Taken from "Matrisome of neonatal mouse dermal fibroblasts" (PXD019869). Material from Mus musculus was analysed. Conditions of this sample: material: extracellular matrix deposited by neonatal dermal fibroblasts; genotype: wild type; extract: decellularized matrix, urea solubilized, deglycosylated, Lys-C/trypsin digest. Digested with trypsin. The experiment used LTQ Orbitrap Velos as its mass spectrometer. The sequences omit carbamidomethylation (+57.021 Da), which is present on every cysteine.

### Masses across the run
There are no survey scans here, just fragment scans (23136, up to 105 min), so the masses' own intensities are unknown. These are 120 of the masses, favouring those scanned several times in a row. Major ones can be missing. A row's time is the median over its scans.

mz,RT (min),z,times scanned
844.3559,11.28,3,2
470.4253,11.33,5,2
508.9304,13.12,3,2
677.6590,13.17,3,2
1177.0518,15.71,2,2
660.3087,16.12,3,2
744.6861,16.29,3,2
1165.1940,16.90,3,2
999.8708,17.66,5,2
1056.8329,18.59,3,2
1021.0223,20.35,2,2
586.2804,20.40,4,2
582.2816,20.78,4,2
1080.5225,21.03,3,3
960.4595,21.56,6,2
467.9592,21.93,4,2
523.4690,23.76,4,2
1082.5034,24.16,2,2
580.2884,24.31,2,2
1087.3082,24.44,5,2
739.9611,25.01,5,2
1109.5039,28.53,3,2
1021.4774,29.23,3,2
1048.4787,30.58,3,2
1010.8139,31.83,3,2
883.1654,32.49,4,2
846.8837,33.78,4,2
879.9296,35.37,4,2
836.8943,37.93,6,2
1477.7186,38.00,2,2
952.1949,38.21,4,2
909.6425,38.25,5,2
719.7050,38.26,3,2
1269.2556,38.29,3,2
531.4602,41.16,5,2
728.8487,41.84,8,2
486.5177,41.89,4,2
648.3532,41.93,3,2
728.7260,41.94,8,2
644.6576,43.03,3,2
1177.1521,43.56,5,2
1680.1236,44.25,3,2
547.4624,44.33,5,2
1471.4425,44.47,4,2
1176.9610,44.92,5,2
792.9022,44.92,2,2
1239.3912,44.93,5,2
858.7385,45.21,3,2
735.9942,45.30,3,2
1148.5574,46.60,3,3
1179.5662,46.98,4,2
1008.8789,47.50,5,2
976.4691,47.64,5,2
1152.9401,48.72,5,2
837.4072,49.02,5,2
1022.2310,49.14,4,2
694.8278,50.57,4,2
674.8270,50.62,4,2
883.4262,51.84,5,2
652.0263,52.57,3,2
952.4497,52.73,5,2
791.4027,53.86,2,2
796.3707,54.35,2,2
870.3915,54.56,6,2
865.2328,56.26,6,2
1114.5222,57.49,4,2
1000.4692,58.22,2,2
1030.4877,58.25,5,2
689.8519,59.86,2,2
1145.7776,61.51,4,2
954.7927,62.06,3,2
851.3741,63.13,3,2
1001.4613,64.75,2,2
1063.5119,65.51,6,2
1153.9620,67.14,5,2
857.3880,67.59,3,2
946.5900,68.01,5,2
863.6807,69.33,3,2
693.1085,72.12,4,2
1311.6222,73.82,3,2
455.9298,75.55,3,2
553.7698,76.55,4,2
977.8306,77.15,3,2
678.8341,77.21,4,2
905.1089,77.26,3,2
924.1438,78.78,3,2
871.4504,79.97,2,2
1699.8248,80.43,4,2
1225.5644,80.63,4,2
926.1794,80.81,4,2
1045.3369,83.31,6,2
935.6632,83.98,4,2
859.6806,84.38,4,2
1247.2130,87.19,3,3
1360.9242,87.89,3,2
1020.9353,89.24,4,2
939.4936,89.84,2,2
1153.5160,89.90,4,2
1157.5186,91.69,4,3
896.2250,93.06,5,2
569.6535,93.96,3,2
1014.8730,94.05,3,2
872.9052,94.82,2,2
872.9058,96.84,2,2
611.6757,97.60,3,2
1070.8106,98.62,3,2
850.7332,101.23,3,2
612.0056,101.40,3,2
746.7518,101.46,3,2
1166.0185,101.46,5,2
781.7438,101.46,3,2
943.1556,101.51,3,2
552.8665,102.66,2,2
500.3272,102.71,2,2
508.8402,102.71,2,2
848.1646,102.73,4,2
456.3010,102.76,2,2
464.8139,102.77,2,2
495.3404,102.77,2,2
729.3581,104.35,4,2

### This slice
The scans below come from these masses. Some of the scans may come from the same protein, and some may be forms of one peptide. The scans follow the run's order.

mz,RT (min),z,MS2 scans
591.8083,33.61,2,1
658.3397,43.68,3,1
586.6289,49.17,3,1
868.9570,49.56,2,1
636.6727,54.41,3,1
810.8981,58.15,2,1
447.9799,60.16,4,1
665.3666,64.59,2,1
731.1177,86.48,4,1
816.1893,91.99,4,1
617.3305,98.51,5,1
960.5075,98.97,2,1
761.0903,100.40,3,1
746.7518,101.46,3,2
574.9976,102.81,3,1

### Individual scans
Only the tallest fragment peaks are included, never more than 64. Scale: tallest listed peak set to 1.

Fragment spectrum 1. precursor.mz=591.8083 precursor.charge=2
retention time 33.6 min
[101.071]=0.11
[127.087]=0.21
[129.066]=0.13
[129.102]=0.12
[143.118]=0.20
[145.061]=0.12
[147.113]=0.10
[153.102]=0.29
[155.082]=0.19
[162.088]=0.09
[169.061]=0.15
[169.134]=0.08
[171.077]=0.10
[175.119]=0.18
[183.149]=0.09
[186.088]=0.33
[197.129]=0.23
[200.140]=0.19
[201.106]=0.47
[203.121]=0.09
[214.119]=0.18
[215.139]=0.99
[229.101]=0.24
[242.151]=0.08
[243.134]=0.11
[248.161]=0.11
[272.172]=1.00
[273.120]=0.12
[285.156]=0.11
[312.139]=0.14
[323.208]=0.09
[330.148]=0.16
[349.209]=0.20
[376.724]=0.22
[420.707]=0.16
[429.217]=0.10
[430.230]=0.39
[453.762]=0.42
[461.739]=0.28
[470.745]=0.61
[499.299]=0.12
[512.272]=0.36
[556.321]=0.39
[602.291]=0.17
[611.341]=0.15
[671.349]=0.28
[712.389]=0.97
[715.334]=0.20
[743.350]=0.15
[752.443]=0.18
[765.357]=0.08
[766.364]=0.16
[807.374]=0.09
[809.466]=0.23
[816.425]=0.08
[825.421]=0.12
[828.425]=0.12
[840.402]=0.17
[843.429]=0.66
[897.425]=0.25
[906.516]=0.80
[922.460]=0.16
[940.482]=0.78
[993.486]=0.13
Call: EIPMTVYTTK
Conf.: 99%
Source protein: Periostin (Postn, Q62009)
Assignments: y1-H2O+ 129.10 | y1+ 147.11 | a2+ 215.14 | b2+ 243.13 | y2+ 248.16 | int PMT-H2O 312.14 | int PMT 330.15 | y3+ 349.21 | int PMTV 429.22 | y8-H2O++ 461.74 | y8++ 470.75 | y4+ 512.27 | y5+ 611.34 | b6+ 671.35 | y6+ 712.39 | y7-H2O+ 825.42 | y7+ 843.43 | y8+ 940.48

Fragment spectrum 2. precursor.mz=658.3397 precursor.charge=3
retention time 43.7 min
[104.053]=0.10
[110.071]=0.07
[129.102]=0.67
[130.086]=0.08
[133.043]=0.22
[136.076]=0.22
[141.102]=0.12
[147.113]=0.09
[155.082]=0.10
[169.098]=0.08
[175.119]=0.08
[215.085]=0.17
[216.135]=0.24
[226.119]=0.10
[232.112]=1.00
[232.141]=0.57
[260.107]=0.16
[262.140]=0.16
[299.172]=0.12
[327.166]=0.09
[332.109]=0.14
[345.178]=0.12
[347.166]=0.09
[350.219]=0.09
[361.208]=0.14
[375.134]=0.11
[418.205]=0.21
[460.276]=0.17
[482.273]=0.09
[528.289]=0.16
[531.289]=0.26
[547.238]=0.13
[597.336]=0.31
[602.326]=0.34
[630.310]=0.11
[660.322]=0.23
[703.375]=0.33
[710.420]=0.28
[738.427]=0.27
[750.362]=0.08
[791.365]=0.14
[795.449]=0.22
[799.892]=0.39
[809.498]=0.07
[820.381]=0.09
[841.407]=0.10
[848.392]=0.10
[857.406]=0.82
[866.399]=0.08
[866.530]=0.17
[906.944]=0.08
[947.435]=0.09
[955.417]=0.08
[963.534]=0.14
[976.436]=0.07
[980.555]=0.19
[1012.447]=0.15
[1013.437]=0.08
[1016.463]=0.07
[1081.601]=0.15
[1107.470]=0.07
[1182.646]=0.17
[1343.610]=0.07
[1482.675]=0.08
Call: SKESDIMTTNGVIHVVDK
Conf.: 99%
Source protein: Periostin (Postn, Q62009)
Assignments: imm M 104.05 | imm H 110.07 | y1-H2O+ 129.10 | y1-NH3+ 130.09 | y1+ 147.11 | b2+ 216.14 | y2+ 262.14 | y5++ 299.17 | b3-H2O+ 327.17 | int ESD 332.11 | b3+ 345.18 | int VIH 350.22 | y3+ 361.21 | y4+ 460.28 | y9-NH3++ 482.27 | b5+ 547.24 | y5+ 597.34 | b6+ 660.32 | y6+ 710.42 | b7+ 791.37 | y9-NH3+ 963.53 | b9-NH3+ 976.44 | y9+ 980.56 | y10+ 1081.60 | y11+ 1182.65

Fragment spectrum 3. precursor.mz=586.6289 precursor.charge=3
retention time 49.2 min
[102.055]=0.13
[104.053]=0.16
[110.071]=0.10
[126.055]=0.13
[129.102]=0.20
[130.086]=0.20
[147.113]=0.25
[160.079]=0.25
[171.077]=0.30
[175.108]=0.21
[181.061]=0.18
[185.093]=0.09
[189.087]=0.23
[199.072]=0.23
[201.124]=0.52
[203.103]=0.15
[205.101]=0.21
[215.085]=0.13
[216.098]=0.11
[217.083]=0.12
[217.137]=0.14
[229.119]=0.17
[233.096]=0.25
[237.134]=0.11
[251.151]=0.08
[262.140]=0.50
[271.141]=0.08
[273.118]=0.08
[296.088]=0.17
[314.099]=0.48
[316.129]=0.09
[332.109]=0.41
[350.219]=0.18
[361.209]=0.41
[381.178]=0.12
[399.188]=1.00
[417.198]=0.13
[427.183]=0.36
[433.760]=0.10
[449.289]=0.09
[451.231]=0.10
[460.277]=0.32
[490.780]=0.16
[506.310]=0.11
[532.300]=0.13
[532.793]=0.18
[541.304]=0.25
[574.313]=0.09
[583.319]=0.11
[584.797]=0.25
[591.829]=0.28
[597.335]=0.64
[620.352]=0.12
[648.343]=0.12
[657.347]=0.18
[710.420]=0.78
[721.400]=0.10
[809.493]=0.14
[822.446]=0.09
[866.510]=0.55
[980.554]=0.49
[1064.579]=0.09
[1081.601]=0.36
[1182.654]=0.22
Compared with scan 2, this peptide measures about 215.13 Da lighter. The peaks in common include scan 2's y2+, y3+, y4+, y5+, y6+, y9+, y10+ and y11+. Moved by the same mass: that scan's b5+ to 332.11 (b3+ here).
Call: ESDIMTTNGVIHVVDK
Conf.: 99%
Source protein: Periostin (Postn, Q62009)
Assignments: a1+ 102.06 | imm M 104.05 | imm H 110.07 | y1-H2O+ 129.10 | y1-NH3+ 130.09 | y1+ 147.11 | int TT-CO 175.11 | int TT-H2O 185.09 | a2+ 189.09 | b2-H2O+ 199.07 | int DI-CO 201.12 | int TT 203.10 | int MT-CO 205.10 | int MT-H2O 215.09 | int TN 216.10 | b2+ 217.08 | int DI 229.12 | int MT 233.10 | int HV 237.13 | int IH 251.15 | y2+ 262.14 | int NGV 271.14 | int TNG 273.12 | b3-H2O+ 314.10 | b3+ 332.11 | int VIH 350.22 | y3+ 361.21 | b4-H2O+ 427.18 | y8++ 433.76 | int VIHV 449.29 | int HVVD 451.23 | y4+ 460.28 | y9++ 490.78 | y10-H2O++ 532.30 | y10-NH3++ 532.79 | y10++ 541.30 | y11-NH3++ 583.32 | y11++ 591.83 | y5+ 597.34 | y12-H2O++ 648.34 | y12++ 657.35 | y6+ 710.42 | y7+ 809.49 | y8+ 866.51 | y9+ 980.55 | y10-NH3+ 1064.58 | y10+ 1081.60 | y11+ 1182.65

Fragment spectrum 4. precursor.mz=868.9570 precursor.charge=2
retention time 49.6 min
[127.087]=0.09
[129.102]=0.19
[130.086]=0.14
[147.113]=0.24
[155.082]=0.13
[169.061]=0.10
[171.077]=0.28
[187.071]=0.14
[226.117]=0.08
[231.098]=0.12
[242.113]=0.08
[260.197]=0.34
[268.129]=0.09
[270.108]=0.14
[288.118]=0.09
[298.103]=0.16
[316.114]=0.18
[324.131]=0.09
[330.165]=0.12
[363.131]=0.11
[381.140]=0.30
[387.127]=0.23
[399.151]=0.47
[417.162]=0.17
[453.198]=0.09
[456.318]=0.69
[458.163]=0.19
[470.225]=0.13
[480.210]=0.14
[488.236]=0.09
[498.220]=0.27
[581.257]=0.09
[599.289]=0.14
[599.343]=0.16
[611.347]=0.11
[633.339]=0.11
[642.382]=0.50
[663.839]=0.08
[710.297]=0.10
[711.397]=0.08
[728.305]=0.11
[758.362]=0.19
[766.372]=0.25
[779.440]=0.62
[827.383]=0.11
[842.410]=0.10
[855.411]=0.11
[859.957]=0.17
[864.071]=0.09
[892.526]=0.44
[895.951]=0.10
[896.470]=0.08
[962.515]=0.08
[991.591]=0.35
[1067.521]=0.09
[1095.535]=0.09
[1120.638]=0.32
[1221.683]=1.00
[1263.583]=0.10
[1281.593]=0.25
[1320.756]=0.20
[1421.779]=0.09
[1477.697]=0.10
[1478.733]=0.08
Call: EGETVTEVIHGEPVIK
Conf.: 99%
Source protein: Periostin (Postn, Q62009)
Assignments: y1-H2O+ 129.10 | y1-NH3+ 130.09 | y1+ 147.11 | b2-H2O+ 169.06 | b2+ 187.07 | int ET 231.10 | y2+ 260.20 | a3+ 288.12 | b3-H2O+ 298.10 | b3+ 316.11 | int HGE 324.13 | int ETV 330.17 | b4-H2O+ 399.15 | b4+ 417.16 | y4+ 456.32 | b5-H2O+ 498.22 | y11++ 611.35 | y6+ 642.38 | y13++ 711.40 | b7-H2O+ 728.31 | y7+ 779.44 | b8-H2O+ 827.38 | prec-H2O++ 859.96 | y8+ 892.53 | y9+ 991.59 | b10+ 1095.54 | y10+ 1120.64 | y11+ 1221.68 | b12-H2O+ 1263.58 | b12+ 1281.59 | y12+ 1320.76

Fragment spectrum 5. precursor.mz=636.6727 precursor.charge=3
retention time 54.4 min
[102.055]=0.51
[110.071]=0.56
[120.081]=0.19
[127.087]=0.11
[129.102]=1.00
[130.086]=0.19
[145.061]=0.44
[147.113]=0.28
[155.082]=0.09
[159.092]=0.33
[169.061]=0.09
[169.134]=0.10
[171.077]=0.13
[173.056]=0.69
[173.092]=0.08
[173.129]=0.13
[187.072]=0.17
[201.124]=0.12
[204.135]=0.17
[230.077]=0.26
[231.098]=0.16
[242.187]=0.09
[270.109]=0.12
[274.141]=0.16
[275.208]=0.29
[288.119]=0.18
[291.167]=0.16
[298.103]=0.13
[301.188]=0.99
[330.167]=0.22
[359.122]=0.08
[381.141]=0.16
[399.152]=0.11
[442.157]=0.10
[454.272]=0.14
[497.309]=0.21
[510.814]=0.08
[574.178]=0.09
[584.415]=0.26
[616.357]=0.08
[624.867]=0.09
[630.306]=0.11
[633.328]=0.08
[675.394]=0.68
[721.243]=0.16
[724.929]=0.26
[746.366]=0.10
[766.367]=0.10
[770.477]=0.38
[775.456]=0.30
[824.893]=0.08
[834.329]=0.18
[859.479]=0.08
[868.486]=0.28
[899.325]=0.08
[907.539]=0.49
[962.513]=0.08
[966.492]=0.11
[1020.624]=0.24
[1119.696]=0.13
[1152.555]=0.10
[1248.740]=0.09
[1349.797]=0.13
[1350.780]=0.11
Call: [+43.0058]-EGETVTEVIHGEPVIKK
Conf.: 90%
Source protein: Periostin (Postn, Q62009)
Assignments: imm E 102.06 | imm H 110.07 | y1-H2O+ 129.10 | y1-NH3+ 130.09 | a1+ 145.06 | y1+ 147.11 | int GE-H2O 169.06 | b1+ 173.06 | int TV-CO 173.13 | int GE 187.07 | int TV 201.12 | b2+ 230.08 | int ET 231.10 | int IK 242.19 | int GET-H2O 270.11 | y2+ 275.21 | int GET 288.12 | int ETV 330.17 | b3+ 359.12 | b4-H2O+ 442.16 | y8++ 454.27 | y9++ 510.81 | y5+ 584.42 | y11-NH3++ 616.36 | y11++ 624.87 | y12++ 675.39 | y13++ 724.93 | y7+ 770.48 | y14++ 775.46 | y16-H2O++ 859.48 | y16++ 868.49 | y8+ 907.54 | y9+ 1020.62 | y10+ 1119.70 | y11+ 1248.74

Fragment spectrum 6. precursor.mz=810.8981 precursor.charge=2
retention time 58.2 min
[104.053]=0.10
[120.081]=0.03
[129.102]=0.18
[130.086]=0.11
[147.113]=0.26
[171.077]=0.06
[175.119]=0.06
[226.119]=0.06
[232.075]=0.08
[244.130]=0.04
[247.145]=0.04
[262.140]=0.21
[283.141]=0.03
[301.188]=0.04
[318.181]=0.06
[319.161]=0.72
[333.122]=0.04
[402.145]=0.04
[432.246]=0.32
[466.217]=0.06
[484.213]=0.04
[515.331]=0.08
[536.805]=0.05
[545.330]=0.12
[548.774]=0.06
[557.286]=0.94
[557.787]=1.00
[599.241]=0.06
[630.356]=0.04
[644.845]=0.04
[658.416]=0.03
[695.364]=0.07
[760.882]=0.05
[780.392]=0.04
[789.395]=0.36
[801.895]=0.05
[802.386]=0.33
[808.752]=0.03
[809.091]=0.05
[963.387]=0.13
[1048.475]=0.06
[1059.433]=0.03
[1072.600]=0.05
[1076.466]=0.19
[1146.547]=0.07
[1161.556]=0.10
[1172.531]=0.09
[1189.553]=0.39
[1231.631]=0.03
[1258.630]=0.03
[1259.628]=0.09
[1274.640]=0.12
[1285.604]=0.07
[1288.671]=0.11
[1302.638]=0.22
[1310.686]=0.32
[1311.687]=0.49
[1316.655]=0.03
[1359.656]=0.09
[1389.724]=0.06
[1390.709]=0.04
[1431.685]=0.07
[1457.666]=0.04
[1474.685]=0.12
Call: [+43.0058]-GMTSEERELLIGDK
Conf.: 85%
Runners-up: another sequence or form (confidence 15%)
Source protein: Periostin (Postn, Q62009)
Assignments: imm M 104.05 | y1-H2O+ 129.10 | y1-NH3+ 130.09 | y1+ 147.11 | b2+ 232.08 | y2-H2O+ 244.13 | y2+ 262.14 | y3+ 319.16 | b3+ 333.12 | b4-H2O+ 402.15 | y4+ 432.25 | y9++ 536.81 | y5+ 545.33 | y11++ 644.85 | y6+ 658.42 | y12++ 695.36 | y13++ 760.88 | prec-H2O++ 801.90 | prec-NH3++ 802.39 | b8+ 963.39 | a9+ 1048.48 | b9-NH3+ 1059.43 | y9+ 1072.60 | b9+ 1076.47 | a10+ 1161.56 | b10-NH3+ 1172.53 | b10+ 1189.55 | a11+ 1274.64 | b11-NH3+ 1285.60 | y11+ 1288.67 | b11+ 1302.64 | b12+ 1359.66 | y12+ 1389.72 | b13-NH3+ 1457.67 | b13+ 1474.69

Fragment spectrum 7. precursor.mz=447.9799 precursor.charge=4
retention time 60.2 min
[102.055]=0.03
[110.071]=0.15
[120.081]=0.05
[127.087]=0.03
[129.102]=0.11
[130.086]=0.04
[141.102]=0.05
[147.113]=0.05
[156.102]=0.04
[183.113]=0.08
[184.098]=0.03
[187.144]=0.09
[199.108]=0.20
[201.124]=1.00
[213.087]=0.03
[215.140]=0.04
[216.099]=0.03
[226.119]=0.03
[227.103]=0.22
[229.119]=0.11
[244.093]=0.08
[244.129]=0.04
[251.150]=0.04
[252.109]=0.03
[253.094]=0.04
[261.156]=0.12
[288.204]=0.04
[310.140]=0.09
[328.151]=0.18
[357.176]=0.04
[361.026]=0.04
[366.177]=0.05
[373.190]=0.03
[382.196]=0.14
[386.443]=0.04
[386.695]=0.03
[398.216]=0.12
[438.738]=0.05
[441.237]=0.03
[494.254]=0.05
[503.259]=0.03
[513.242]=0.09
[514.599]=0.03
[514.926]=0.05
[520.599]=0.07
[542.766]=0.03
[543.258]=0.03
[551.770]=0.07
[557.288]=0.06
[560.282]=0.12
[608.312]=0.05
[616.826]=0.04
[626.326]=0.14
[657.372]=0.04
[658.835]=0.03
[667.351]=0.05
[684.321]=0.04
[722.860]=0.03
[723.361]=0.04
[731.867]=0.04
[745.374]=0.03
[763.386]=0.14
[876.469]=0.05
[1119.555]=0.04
Call: DLPETLNELHLDHNK selected as M+1
Conf.: 90%
Source protein: Biglycan (Bgn, P28653)
Assignments: imm E 102.06 | imm H 110.07 | y1-H2O+ 129.10 | y1-NH3+ 130.09 | y1+ 147.11 | int TL-CO 187.14 | int PE-CO 199.11 | a2+ 201.12 | int TL 215.14 | int NE-CO 216.10 | int PE 227.10 | b2+ 229.12 | int NE 244.09 | y2-NH3+ 244.13 | int LH 251.15 | int HN 252.11 | int DH 253.09 | y2+ 261.16 | int PET-H2O 310.14 | int PET 328.15 | int LNE 357.18 | int HLD 366.18 | y6-H2O++ 373.19 | y6++ 382.20 | y3+ 398.22 | y7++ 438.74 | int LPET 441.24 | y8-H2O++ 494.25 | y8++ 503.26 | y4+ 513.24 | y13+++ 520.60 | y9-NH3++ 551.77 | y9++ 560.28 | y5-H2O+ 608.31 | y10++ 616.83 | y5+ 626.33 | y11-NH3++ 658.84 | y11++ 667.35 | int PETLNE 684.32 | y12-H2O++ 722.86 | y12-NH3++ 723.36 | y12++ 731.87 | y6-H2O+ 745.37 | y6+ 763.39 | y7+ 876.47 | y9+ 1119.56

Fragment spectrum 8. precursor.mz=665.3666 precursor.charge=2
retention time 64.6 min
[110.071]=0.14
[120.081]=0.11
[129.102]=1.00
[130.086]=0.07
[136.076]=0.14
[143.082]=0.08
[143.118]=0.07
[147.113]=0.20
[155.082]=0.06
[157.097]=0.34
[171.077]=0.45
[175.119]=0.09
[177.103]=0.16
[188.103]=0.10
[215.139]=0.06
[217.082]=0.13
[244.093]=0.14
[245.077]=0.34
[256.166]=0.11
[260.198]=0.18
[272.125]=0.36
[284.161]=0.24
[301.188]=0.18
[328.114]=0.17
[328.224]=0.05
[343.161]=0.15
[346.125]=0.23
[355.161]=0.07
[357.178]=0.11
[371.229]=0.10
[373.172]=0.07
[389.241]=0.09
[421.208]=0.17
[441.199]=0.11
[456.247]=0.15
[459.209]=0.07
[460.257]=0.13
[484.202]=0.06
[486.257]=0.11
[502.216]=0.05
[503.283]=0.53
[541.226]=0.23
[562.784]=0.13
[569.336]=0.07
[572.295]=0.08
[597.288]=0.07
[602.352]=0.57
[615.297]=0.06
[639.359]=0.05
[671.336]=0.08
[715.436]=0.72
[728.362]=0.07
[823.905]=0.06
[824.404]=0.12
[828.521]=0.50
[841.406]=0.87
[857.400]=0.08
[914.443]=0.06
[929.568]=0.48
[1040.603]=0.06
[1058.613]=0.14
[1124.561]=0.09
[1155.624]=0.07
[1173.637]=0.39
Call: GVN[+0.9840]ETLLVNELK
Conf.: 99%
Source protein: Periostin (Postn, Q62009)
Assignments: a2+ 129.10 | y1-NH3+ 130.09 | y1+ 147.11 | b2+ 157.10 | int TL 215.14 | int N[+0.9840]E-CO 217.08 | int NE 244.09 | int N[+0.9840]E 245.08 | y2+ 260.20 | b3+ 272.13 | int N[+0.9840]ET-H2O 328.11 | int TLL 328.22 | int VNE 343.16 | int N[+0.9840]ET 346.13 | int NEL 357.18 | y3-H2O+ 371.23 | y3+ 389.24 | int LVNE 456.25 | int N[+0.9840]ETL 459.21 | b5-H2O+ 484.20 | y4-NH3+ 486.26 | b5+ 502.22 | y4+ 503.28 | b6-H2O+ 597.29 | y5+ 602.35 | b6+ 615.30 | y6+ 715.44 | y7+ 828.52 | y8+ 929.57 | y9-H2O+ 1040.60 | y9+ 1058.61 | y10-H2O+ 1155.62 | y10+ 1173.64

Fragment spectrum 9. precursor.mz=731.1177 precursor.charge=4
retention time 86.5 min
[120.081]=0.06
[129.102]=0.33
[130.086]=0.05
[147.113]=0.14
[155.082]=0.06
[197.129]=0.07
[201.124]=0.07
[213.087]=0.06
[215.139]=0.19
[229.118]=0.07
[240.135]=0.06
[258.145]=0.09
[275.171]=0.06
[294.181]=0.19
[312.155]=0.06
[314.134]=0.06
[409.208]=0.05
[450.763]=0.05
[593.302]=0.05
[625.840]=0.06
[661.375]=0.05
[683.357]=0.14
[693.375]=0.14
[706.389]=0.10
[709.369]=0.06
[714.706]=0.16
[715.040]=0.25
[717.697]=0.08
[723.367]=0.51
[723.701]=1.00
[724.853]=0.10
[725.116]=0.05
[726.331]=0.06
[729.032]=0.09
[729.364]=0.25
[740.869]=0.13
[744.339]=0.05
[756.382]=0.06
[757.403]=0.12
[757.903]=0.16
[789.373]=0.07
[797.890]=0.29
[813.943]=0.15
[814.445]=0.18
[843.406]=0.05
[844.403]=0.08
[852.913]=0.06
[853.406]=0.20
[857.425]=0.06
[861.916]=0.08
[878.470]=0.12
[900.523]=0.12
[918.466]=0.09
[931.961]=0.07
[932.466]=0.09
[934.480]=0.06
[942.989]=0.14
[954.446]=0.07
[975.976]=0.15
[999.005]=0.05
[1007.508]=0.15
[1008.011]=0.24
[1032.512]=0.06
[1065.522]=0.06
Call: EISPDTTLLDLQNN[+0.9840]DISELRKDDFK selected as M+1
Conf.: 90%
Source protein: Biglycan (Bgn, P28653)
Assignments: imm F 120.08 | y1-H2O+ 129.10 | y1-NH3+ 130.09 | y1+ 147.11 | a2+ 215.14 | y2+ 294.18 | b3-H2O+ 312.16 | int PDT 314.13 | y3+ 409.21 | y10++ 625.84 | y11++ 683.36 | b7-H2O+ 726.33 | y12++ 740.87 | b7+ 744.34 | y13-NH3++ 789.37 | y13++ 797.89 | y14-H2O++ 852.91 | y14-NH3++ 853.41 | b8+ 857.43 | y14++ 861.92 | y15++ 918.47 | y16++ 975.98 | y17++ 1032.51

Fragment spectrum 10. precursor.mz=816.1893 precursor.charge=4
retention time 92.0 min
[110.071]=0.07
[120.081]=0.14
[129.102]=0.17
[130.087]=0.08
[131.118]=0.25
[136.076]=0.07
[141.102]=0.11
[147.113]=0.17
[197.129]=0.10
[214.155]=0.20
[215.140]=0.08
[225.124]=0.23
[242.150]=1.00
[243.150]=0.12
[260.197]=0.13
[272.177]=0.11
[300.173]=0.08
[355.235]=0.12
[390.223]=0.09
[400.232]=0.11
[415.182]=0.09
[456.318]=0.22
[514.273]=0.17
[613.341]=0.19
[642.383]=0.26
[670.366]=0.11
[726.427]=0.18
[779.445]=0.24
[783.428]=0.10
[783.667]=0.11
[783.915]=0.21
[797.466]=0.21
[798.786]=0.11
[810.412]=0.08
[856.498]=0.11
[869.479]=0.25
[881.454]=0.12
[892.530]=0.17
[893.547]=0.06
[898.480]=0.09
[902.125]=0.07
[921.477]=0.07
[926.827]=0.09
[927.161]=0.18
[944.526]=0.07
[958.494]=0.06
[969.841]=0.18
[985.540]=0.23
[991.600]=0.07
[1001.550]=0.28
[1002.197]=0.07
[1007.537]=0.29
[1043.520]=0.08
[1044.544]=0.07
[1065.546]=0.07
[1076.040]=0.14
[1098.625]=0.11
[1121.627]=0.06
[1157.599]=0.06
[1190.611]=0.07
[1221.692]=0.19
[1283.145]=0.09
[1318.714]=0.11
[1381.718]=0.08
Compared with scan 4, the neutral mass is about 1524.83 Da heavier. Shared peaks include that scan's y1+, y2+, y4+, y6+, y7+, y8+, y9+ and y11+.
Call: IQIEGDPDFRLIKEGETVTEVIHGEPVIK
Conf.: 90%
Source protein: Periostin (Postn, Q62009)
Assignments: imm H 110.07 | imm F 120.08 | y1-H2O+ 129.10 | y1-NH3+ 130.09 | y1+ 147.11 | int PV 197.13 | a2+ 214.16 | b2-NH3+ 225.12 | b2+ 242.15 | y2+ 260.20 | b3+ 355.24 | y7++ 390.22 | int IEGD 415.18 | y4+ 456.32 | y6+ 642.38 | y7+ 779.45 | y21+++ 798.79 | y23+++ 869.48 | y8+ 892.53 | y25+++ 926.83 | y25+++ 13C 927.16 | y26+++ 969.84 | y9+ 991.60 | y27+++ 1007.54 | y11+ 1221.69
Another precursor seems to contribute: LWSQEMLDQGYITTLSGHTLR (3+, m/z 817.08): b2+ 300.17 | y6+ 670.37 | y9+ 985.54 | y10+ 1098.63 | y12+ 1318.71

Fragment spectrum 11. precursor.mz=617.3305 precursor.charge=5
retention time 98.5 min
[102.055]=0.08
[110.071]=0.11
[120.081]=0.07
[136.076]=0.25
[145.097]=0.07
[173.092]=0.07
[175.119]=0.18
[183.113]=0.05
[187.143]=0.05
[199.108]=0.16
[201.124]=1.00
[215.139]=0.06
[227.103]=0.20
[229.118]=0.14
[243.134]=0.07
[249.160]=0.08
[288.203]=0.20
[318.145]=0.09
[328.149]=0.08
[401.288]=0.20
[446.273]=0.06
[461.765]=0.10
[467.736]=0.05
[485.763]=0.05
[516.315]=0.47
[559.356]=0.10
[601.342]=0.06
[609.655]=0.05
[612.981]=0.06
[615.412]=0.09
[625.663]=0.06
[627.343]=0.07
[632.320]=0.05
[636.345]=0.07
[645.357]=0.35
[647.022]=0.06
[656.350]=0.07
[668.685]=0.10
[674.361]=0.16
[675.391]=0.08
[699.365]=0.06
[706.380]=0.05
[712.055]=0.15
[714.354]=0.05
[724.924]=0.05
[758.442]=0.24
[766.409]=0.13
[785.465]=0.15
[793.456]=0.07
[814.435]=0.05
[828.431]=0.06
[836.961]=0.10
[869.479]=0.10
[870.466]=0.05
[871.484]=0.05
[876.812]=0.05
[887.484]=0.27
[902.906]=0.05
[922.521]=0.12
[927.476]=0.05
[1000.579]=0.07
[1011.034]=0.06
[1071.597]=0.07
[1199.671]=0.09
Call: DLPETLDELHLDHNKIQAIELEDLLR
Conf.: 75%
Runners-up: DLPETLNELHLDHNKIQAIELEDLLR selected as M+1 (confidence 15%)
More than one sequence is compatible with the scan.
Source protein: Biglycan (Bgn, P28653) (or a close relative), if the peptide is right
Assignments (top candidate): imm E 102.06 | imm H 110.07 | y1+ 175.12 | int TL-CO 187.14 | int PE-CO 199.11 | a2+ 201.12 | int TL 215.14 | int PE 227.10 | b2+ 229.12 | int EL 243.13 | y2+ 288.20 | int PET 328.15 | y3+ 401.29 | y4+ 516.32 | y5-H2O+ 627.34 | y5+ 645.36 | y6+ 758.44 | y7-H2O+ 869.48 | y7-NH3+ 870.47 | y22+++ 876.81 | y7+ 887.48 | y9+ 1071.60 | y10+ 1199.67

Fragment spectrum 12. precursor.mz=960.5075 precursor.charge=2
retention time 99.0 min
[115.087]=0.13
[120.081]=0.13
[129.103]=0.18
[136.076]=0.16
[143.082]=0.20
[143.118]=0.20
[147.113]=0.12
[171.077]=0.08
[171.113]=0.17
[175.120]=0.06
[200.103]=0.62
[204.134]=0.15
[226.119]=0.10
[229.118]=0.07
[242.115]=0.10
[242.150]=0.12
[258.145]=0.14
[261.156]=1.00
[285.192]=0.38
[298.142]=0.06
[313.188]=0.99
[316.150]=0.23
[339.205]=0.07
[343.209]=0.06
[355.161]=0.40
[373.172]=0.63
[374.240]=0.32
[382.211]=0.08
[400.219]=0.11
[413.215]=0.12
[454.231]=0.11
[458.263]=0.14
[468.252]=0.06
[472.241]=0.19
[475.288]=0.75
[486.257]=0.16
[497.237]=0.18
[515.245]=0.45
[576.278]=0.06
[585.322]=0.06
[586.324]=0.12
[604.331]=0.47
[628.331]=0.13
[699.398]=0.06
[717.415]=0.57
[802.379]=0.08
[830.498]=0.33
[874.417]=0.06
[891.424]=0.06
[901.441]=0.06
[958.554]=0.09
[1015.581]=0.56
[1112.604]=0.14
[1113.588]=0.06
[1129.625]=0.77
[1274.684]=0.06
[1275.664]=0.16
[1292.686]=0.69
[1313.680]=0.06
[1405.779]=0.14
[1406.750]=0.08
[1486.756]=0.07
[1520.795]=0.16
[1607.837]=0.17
Call: [+43.0058]-VGLSDLYNGQILETIGGK
Conf.: 85%
Runners-up: another sequence or form (confidence 15%)
Source protein: Periostin (Postn, Q62009)
Assignments: a1+ 115.09 | y1-H2O+ 129.10 | imm Y 136.08 | b1+ 143.08 | int GL-CO 143.12 | y1+ 147.11 | int GL 171.11 | b2+ 200.10 | y2+ 204.13 | int DL 229.12 | int QI 242.15 | int GLS 258.15 | y3+ 261.16 | a3+ 285.19 | int LSD-H2O 298.14 | b3+ 313.19 | int LSD 316.15 | int GLSD 373.17 | y4+ 374.24 | b4-H2O+ 382.21 | b4+ 400.22 | int NGQI 413.22 | y5-NH3+ 458.26 | y5+ 475.29 | b5-H2O+ 497.24 | b5+ 515.25 | y6-H2O+ 586.32 | y6+ 604.33 | b6+ 628.33 | y7-H2O+ 699.40 | y7+ 717.42 | y8+ 830.50 | y9+ 958.55 | y10+ 1015.58 | y11-NH3+ 1112.60 | y11+ 1129.63 | y12-H2O+ 1274.68 | y12-NH3+ 1275.66 | y12+ 1292.69 | y13+ 1405.78 | y14+ 1520.80 | y15+ 1607.84

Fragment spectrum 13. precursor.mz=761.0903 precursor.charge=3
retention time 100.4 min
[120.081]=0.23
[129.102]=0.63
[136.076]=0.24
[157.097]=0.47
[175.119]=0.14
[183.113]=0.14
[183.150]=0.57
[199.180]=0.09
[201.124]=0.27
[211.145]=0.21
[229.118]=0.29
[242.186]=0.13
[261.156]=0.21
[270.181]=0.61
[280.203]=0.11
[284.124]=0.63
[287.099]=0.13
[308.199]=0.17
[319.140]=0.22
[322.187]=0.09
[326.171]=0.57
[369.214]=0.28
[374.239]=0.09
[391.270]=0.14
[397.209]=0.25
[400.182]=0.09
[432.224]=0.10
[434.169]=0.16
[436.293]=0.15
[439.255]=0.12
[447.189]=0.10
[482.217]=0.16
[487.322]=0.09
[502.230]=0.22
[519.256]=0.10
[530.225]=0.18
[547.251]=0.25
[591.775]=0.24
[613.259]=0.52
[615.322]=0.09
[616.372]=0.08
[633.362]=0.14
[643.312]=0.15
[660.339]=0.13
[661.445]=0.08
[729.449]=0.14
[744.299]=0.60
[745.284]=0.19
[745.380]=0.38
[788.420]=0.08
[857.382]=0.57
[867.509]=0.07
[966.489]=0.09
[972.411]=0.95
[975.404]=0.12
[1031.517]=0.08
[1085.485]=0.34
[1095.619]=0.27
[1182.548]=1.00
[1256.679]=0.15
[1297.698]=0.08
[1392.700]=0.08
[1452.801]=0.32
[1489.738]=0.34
Call: [+43.0058]-LLYPADIPVGNDQLLELLNK
Conf.: 40%
Runners-up: another sequence or form (confidence 60%)
Source protein: Periostin (Postn, Q62009), if the peptide is right
Assignments: a1+ 129.10 | imm Y 136.08 | b1+ 157.10 | a2+ 242.19 | y2+ 261.16 | b2+ 270.18 | y3+ 374.24 | y4+ 487.32 | y5+ 616.37 | y6+ 729.45 | y11+ 1256.68 | y13+ 1452.80

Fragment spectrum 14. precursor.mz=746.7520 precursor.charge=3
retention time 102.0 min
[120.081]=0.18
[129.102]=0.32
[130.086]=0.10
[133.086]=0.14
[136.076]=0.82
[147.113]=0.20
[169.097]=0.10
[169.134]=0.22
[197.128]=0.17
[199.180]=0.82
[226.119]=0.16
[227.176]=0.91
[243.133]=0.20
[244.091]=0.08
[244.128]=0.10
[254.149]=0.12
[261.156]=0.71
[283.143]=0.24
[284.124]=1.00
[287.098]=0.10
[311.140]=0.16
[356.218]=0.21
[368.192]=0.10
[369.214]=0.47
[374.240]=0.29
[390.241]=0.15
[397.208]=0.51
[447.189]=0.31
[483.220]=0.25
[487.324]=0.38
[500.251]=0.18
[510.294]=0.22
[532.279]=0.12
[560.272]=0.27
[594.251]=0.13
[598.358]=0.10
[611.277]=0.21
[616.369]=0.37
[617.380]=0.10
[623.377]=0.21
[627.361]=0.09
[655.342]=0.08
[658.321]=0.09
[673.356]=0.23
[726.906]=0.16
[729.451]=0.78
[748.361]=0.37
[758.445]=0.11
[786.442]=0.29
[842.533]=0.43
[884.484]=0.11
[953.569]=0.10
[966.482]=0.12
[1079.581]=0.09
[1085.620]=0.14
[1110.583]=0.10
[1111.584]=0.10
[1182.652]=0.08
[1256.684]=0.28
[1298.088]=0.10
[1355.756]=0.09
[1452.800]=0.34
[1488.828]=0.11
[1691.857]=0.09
Call: LLYPADIPVGNDQLLELLNK
Conf.: 99%
Source protein: Periostin (Postn, Q62009)
Assignments: y1-H2O+ 129.10 | y1-NH3+ 130.09 | imm Y 136.08 | y1+ 147.11 | int PA 169.10 | int PV-CO 169.13 | int PV 197.13 | a2+ 199.18 | b2+ 227.18 | int LE 243.13 | int DQ 244.09 | y2-NH3+ 244.13 | int PVG 254.15 | y2+ 261.16 | int PAD 284.12 | int GND 287.10 | int LLE 356.22 | int PVGN 368.19 | y3+ 374.24 | b3+ 390.24 | int PADI 397.21 | int YPAD 447.19 | int PVGND 483.22 | y4+ 487.32 | y5-H2O+ 598.36 | int PVGNDQ 611.28 | y5+ 616.37 | b6-H2O+ 655.34 | b6+ 673.36 | y13++ 726.91 | y6+ 729.45 | a7+ 758.45 | b7+ 786.44 | y7+ 842.53 | y8-NH3+ 953.57 | y9+ 1085.62 | y11+ 1256.68 | y12+ 1355.76 | y13+ 1452.80

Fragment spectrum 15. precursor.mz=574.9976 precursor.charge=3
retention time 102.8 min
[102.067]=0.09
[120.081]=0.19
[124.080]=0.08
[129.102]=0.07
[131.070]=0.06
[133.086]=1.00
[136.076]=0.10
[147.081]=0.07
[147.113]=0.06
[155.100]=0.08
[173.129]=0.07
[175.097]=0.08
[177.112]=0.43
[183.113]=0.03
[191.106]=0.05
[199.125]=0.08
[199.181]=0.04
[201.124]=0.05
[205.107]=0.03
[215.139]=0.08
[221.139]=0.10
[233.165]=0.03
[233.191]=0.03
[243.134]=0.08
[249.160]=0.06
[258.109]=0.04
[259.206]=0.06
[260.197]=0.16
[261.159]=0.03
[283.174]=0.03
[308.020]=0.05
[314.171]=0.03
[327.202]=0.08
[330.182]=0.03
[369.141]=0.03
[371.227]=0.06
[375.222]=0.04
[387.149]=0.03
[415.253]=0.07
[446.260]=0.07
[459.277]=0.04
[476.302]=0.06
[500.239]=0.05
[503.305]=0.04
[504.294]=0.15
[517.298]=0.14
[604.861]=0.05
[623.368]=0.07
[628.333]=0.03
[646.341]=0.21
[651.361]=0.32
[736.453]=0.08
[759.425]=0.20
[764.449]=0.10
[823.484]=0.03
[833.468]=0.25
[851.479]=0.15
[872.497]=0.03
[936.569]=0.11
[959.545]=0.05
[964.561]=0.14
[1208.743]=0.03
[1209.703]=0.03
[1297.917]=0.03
Call: RFSIFLSLLEAADLK
Conf.: 99%
Source protein: Periostin (Postn, Q62009)
Assignments: imm F 120.08 | y1-H2O+ 129.10 | y1+ 147.11 | int AAD 258.11 | y2+ 260.20 | int LEA 314.17 | y3+ 375.22 | int EAAD 387.15 | y4+ 446.26 | a4+ 476.30 | b4+ 504.29 | y5+ 517.30 | a5+ 623.37 | y6-H2O+ 628.33 | y6+ 646.34 | b5+ 651.36 | a6+ 736.45 | y7+ 759.43 | b6+ 764.45 | a7+ 823.48 | b7-H2O+ 833.47 | b7+ 851.48 | a8+ 936.57 | y9+ 959.55 | b8+ 964.56

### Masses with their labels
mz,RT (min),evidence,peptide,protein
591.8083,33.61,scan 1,EIPMTVYTTK,Postn
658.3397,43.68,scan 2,SKESDIMTTNGVIHVVDK,Postn
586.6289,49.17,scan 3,ESDIMTTNGVIHVVDK,Postn
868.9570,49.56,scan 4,EGETVTEVIHGEPVIK,Postn
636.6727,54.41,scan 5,[+43.0058]-EGETVTEVIHGEPVIKK,Postn
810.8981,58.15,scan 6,[+43.0058]-GMTSEERELLIGDK,Postn
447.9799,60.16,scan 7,DLPETLNELHLDHNK selected as M+1,Bgn
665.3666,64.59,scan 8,GVN[+0.9840]ETLLVNELK,Postn
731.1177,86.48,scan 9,EISPDTTLLDLQNN[+0.9840]DISELRKDDFK selected as M+1,Bgn
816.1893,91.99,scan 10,IQIEGDPDFRLIKEGETVTEVIHGEPVIK,Postn
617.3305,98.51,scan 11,DLPETLDELHLDHNKIQAIELEDLLR (uncertain),"Bgn (or a close relative), if the peptide is right"
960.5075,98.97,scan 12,[+43.0058]-VGLSDLYNGQILETIGGK,Postn
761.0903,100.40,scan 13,[+43.0058]-LLYPADIPVGNDQLLELLNK (only a guess),"Postn, if the peptide is right"
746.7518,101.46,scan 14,LLYPADIPVGNDQLLELLNK,Postn
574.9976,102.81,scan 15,RFSIFLSLLEAADLK,Postn

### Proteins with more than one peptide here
- Scans 1, 2, 3, 4, 5, 6, 8, 10, 12, 14 and 15: 11 peptides of Periostin (Postn, Q62009). These scans cover residues 440-457, 510-524, 545-558, 599-648, 665-674 and 705-734 of its 838 residues. Scan 13 may belong here too.
- Scans 7 and 9: 2 peptides of Biglycan (Bgn, P28653). These scans cover residues 88-112 and 227-241 of its 369 residues. Scan 11 may belong here too.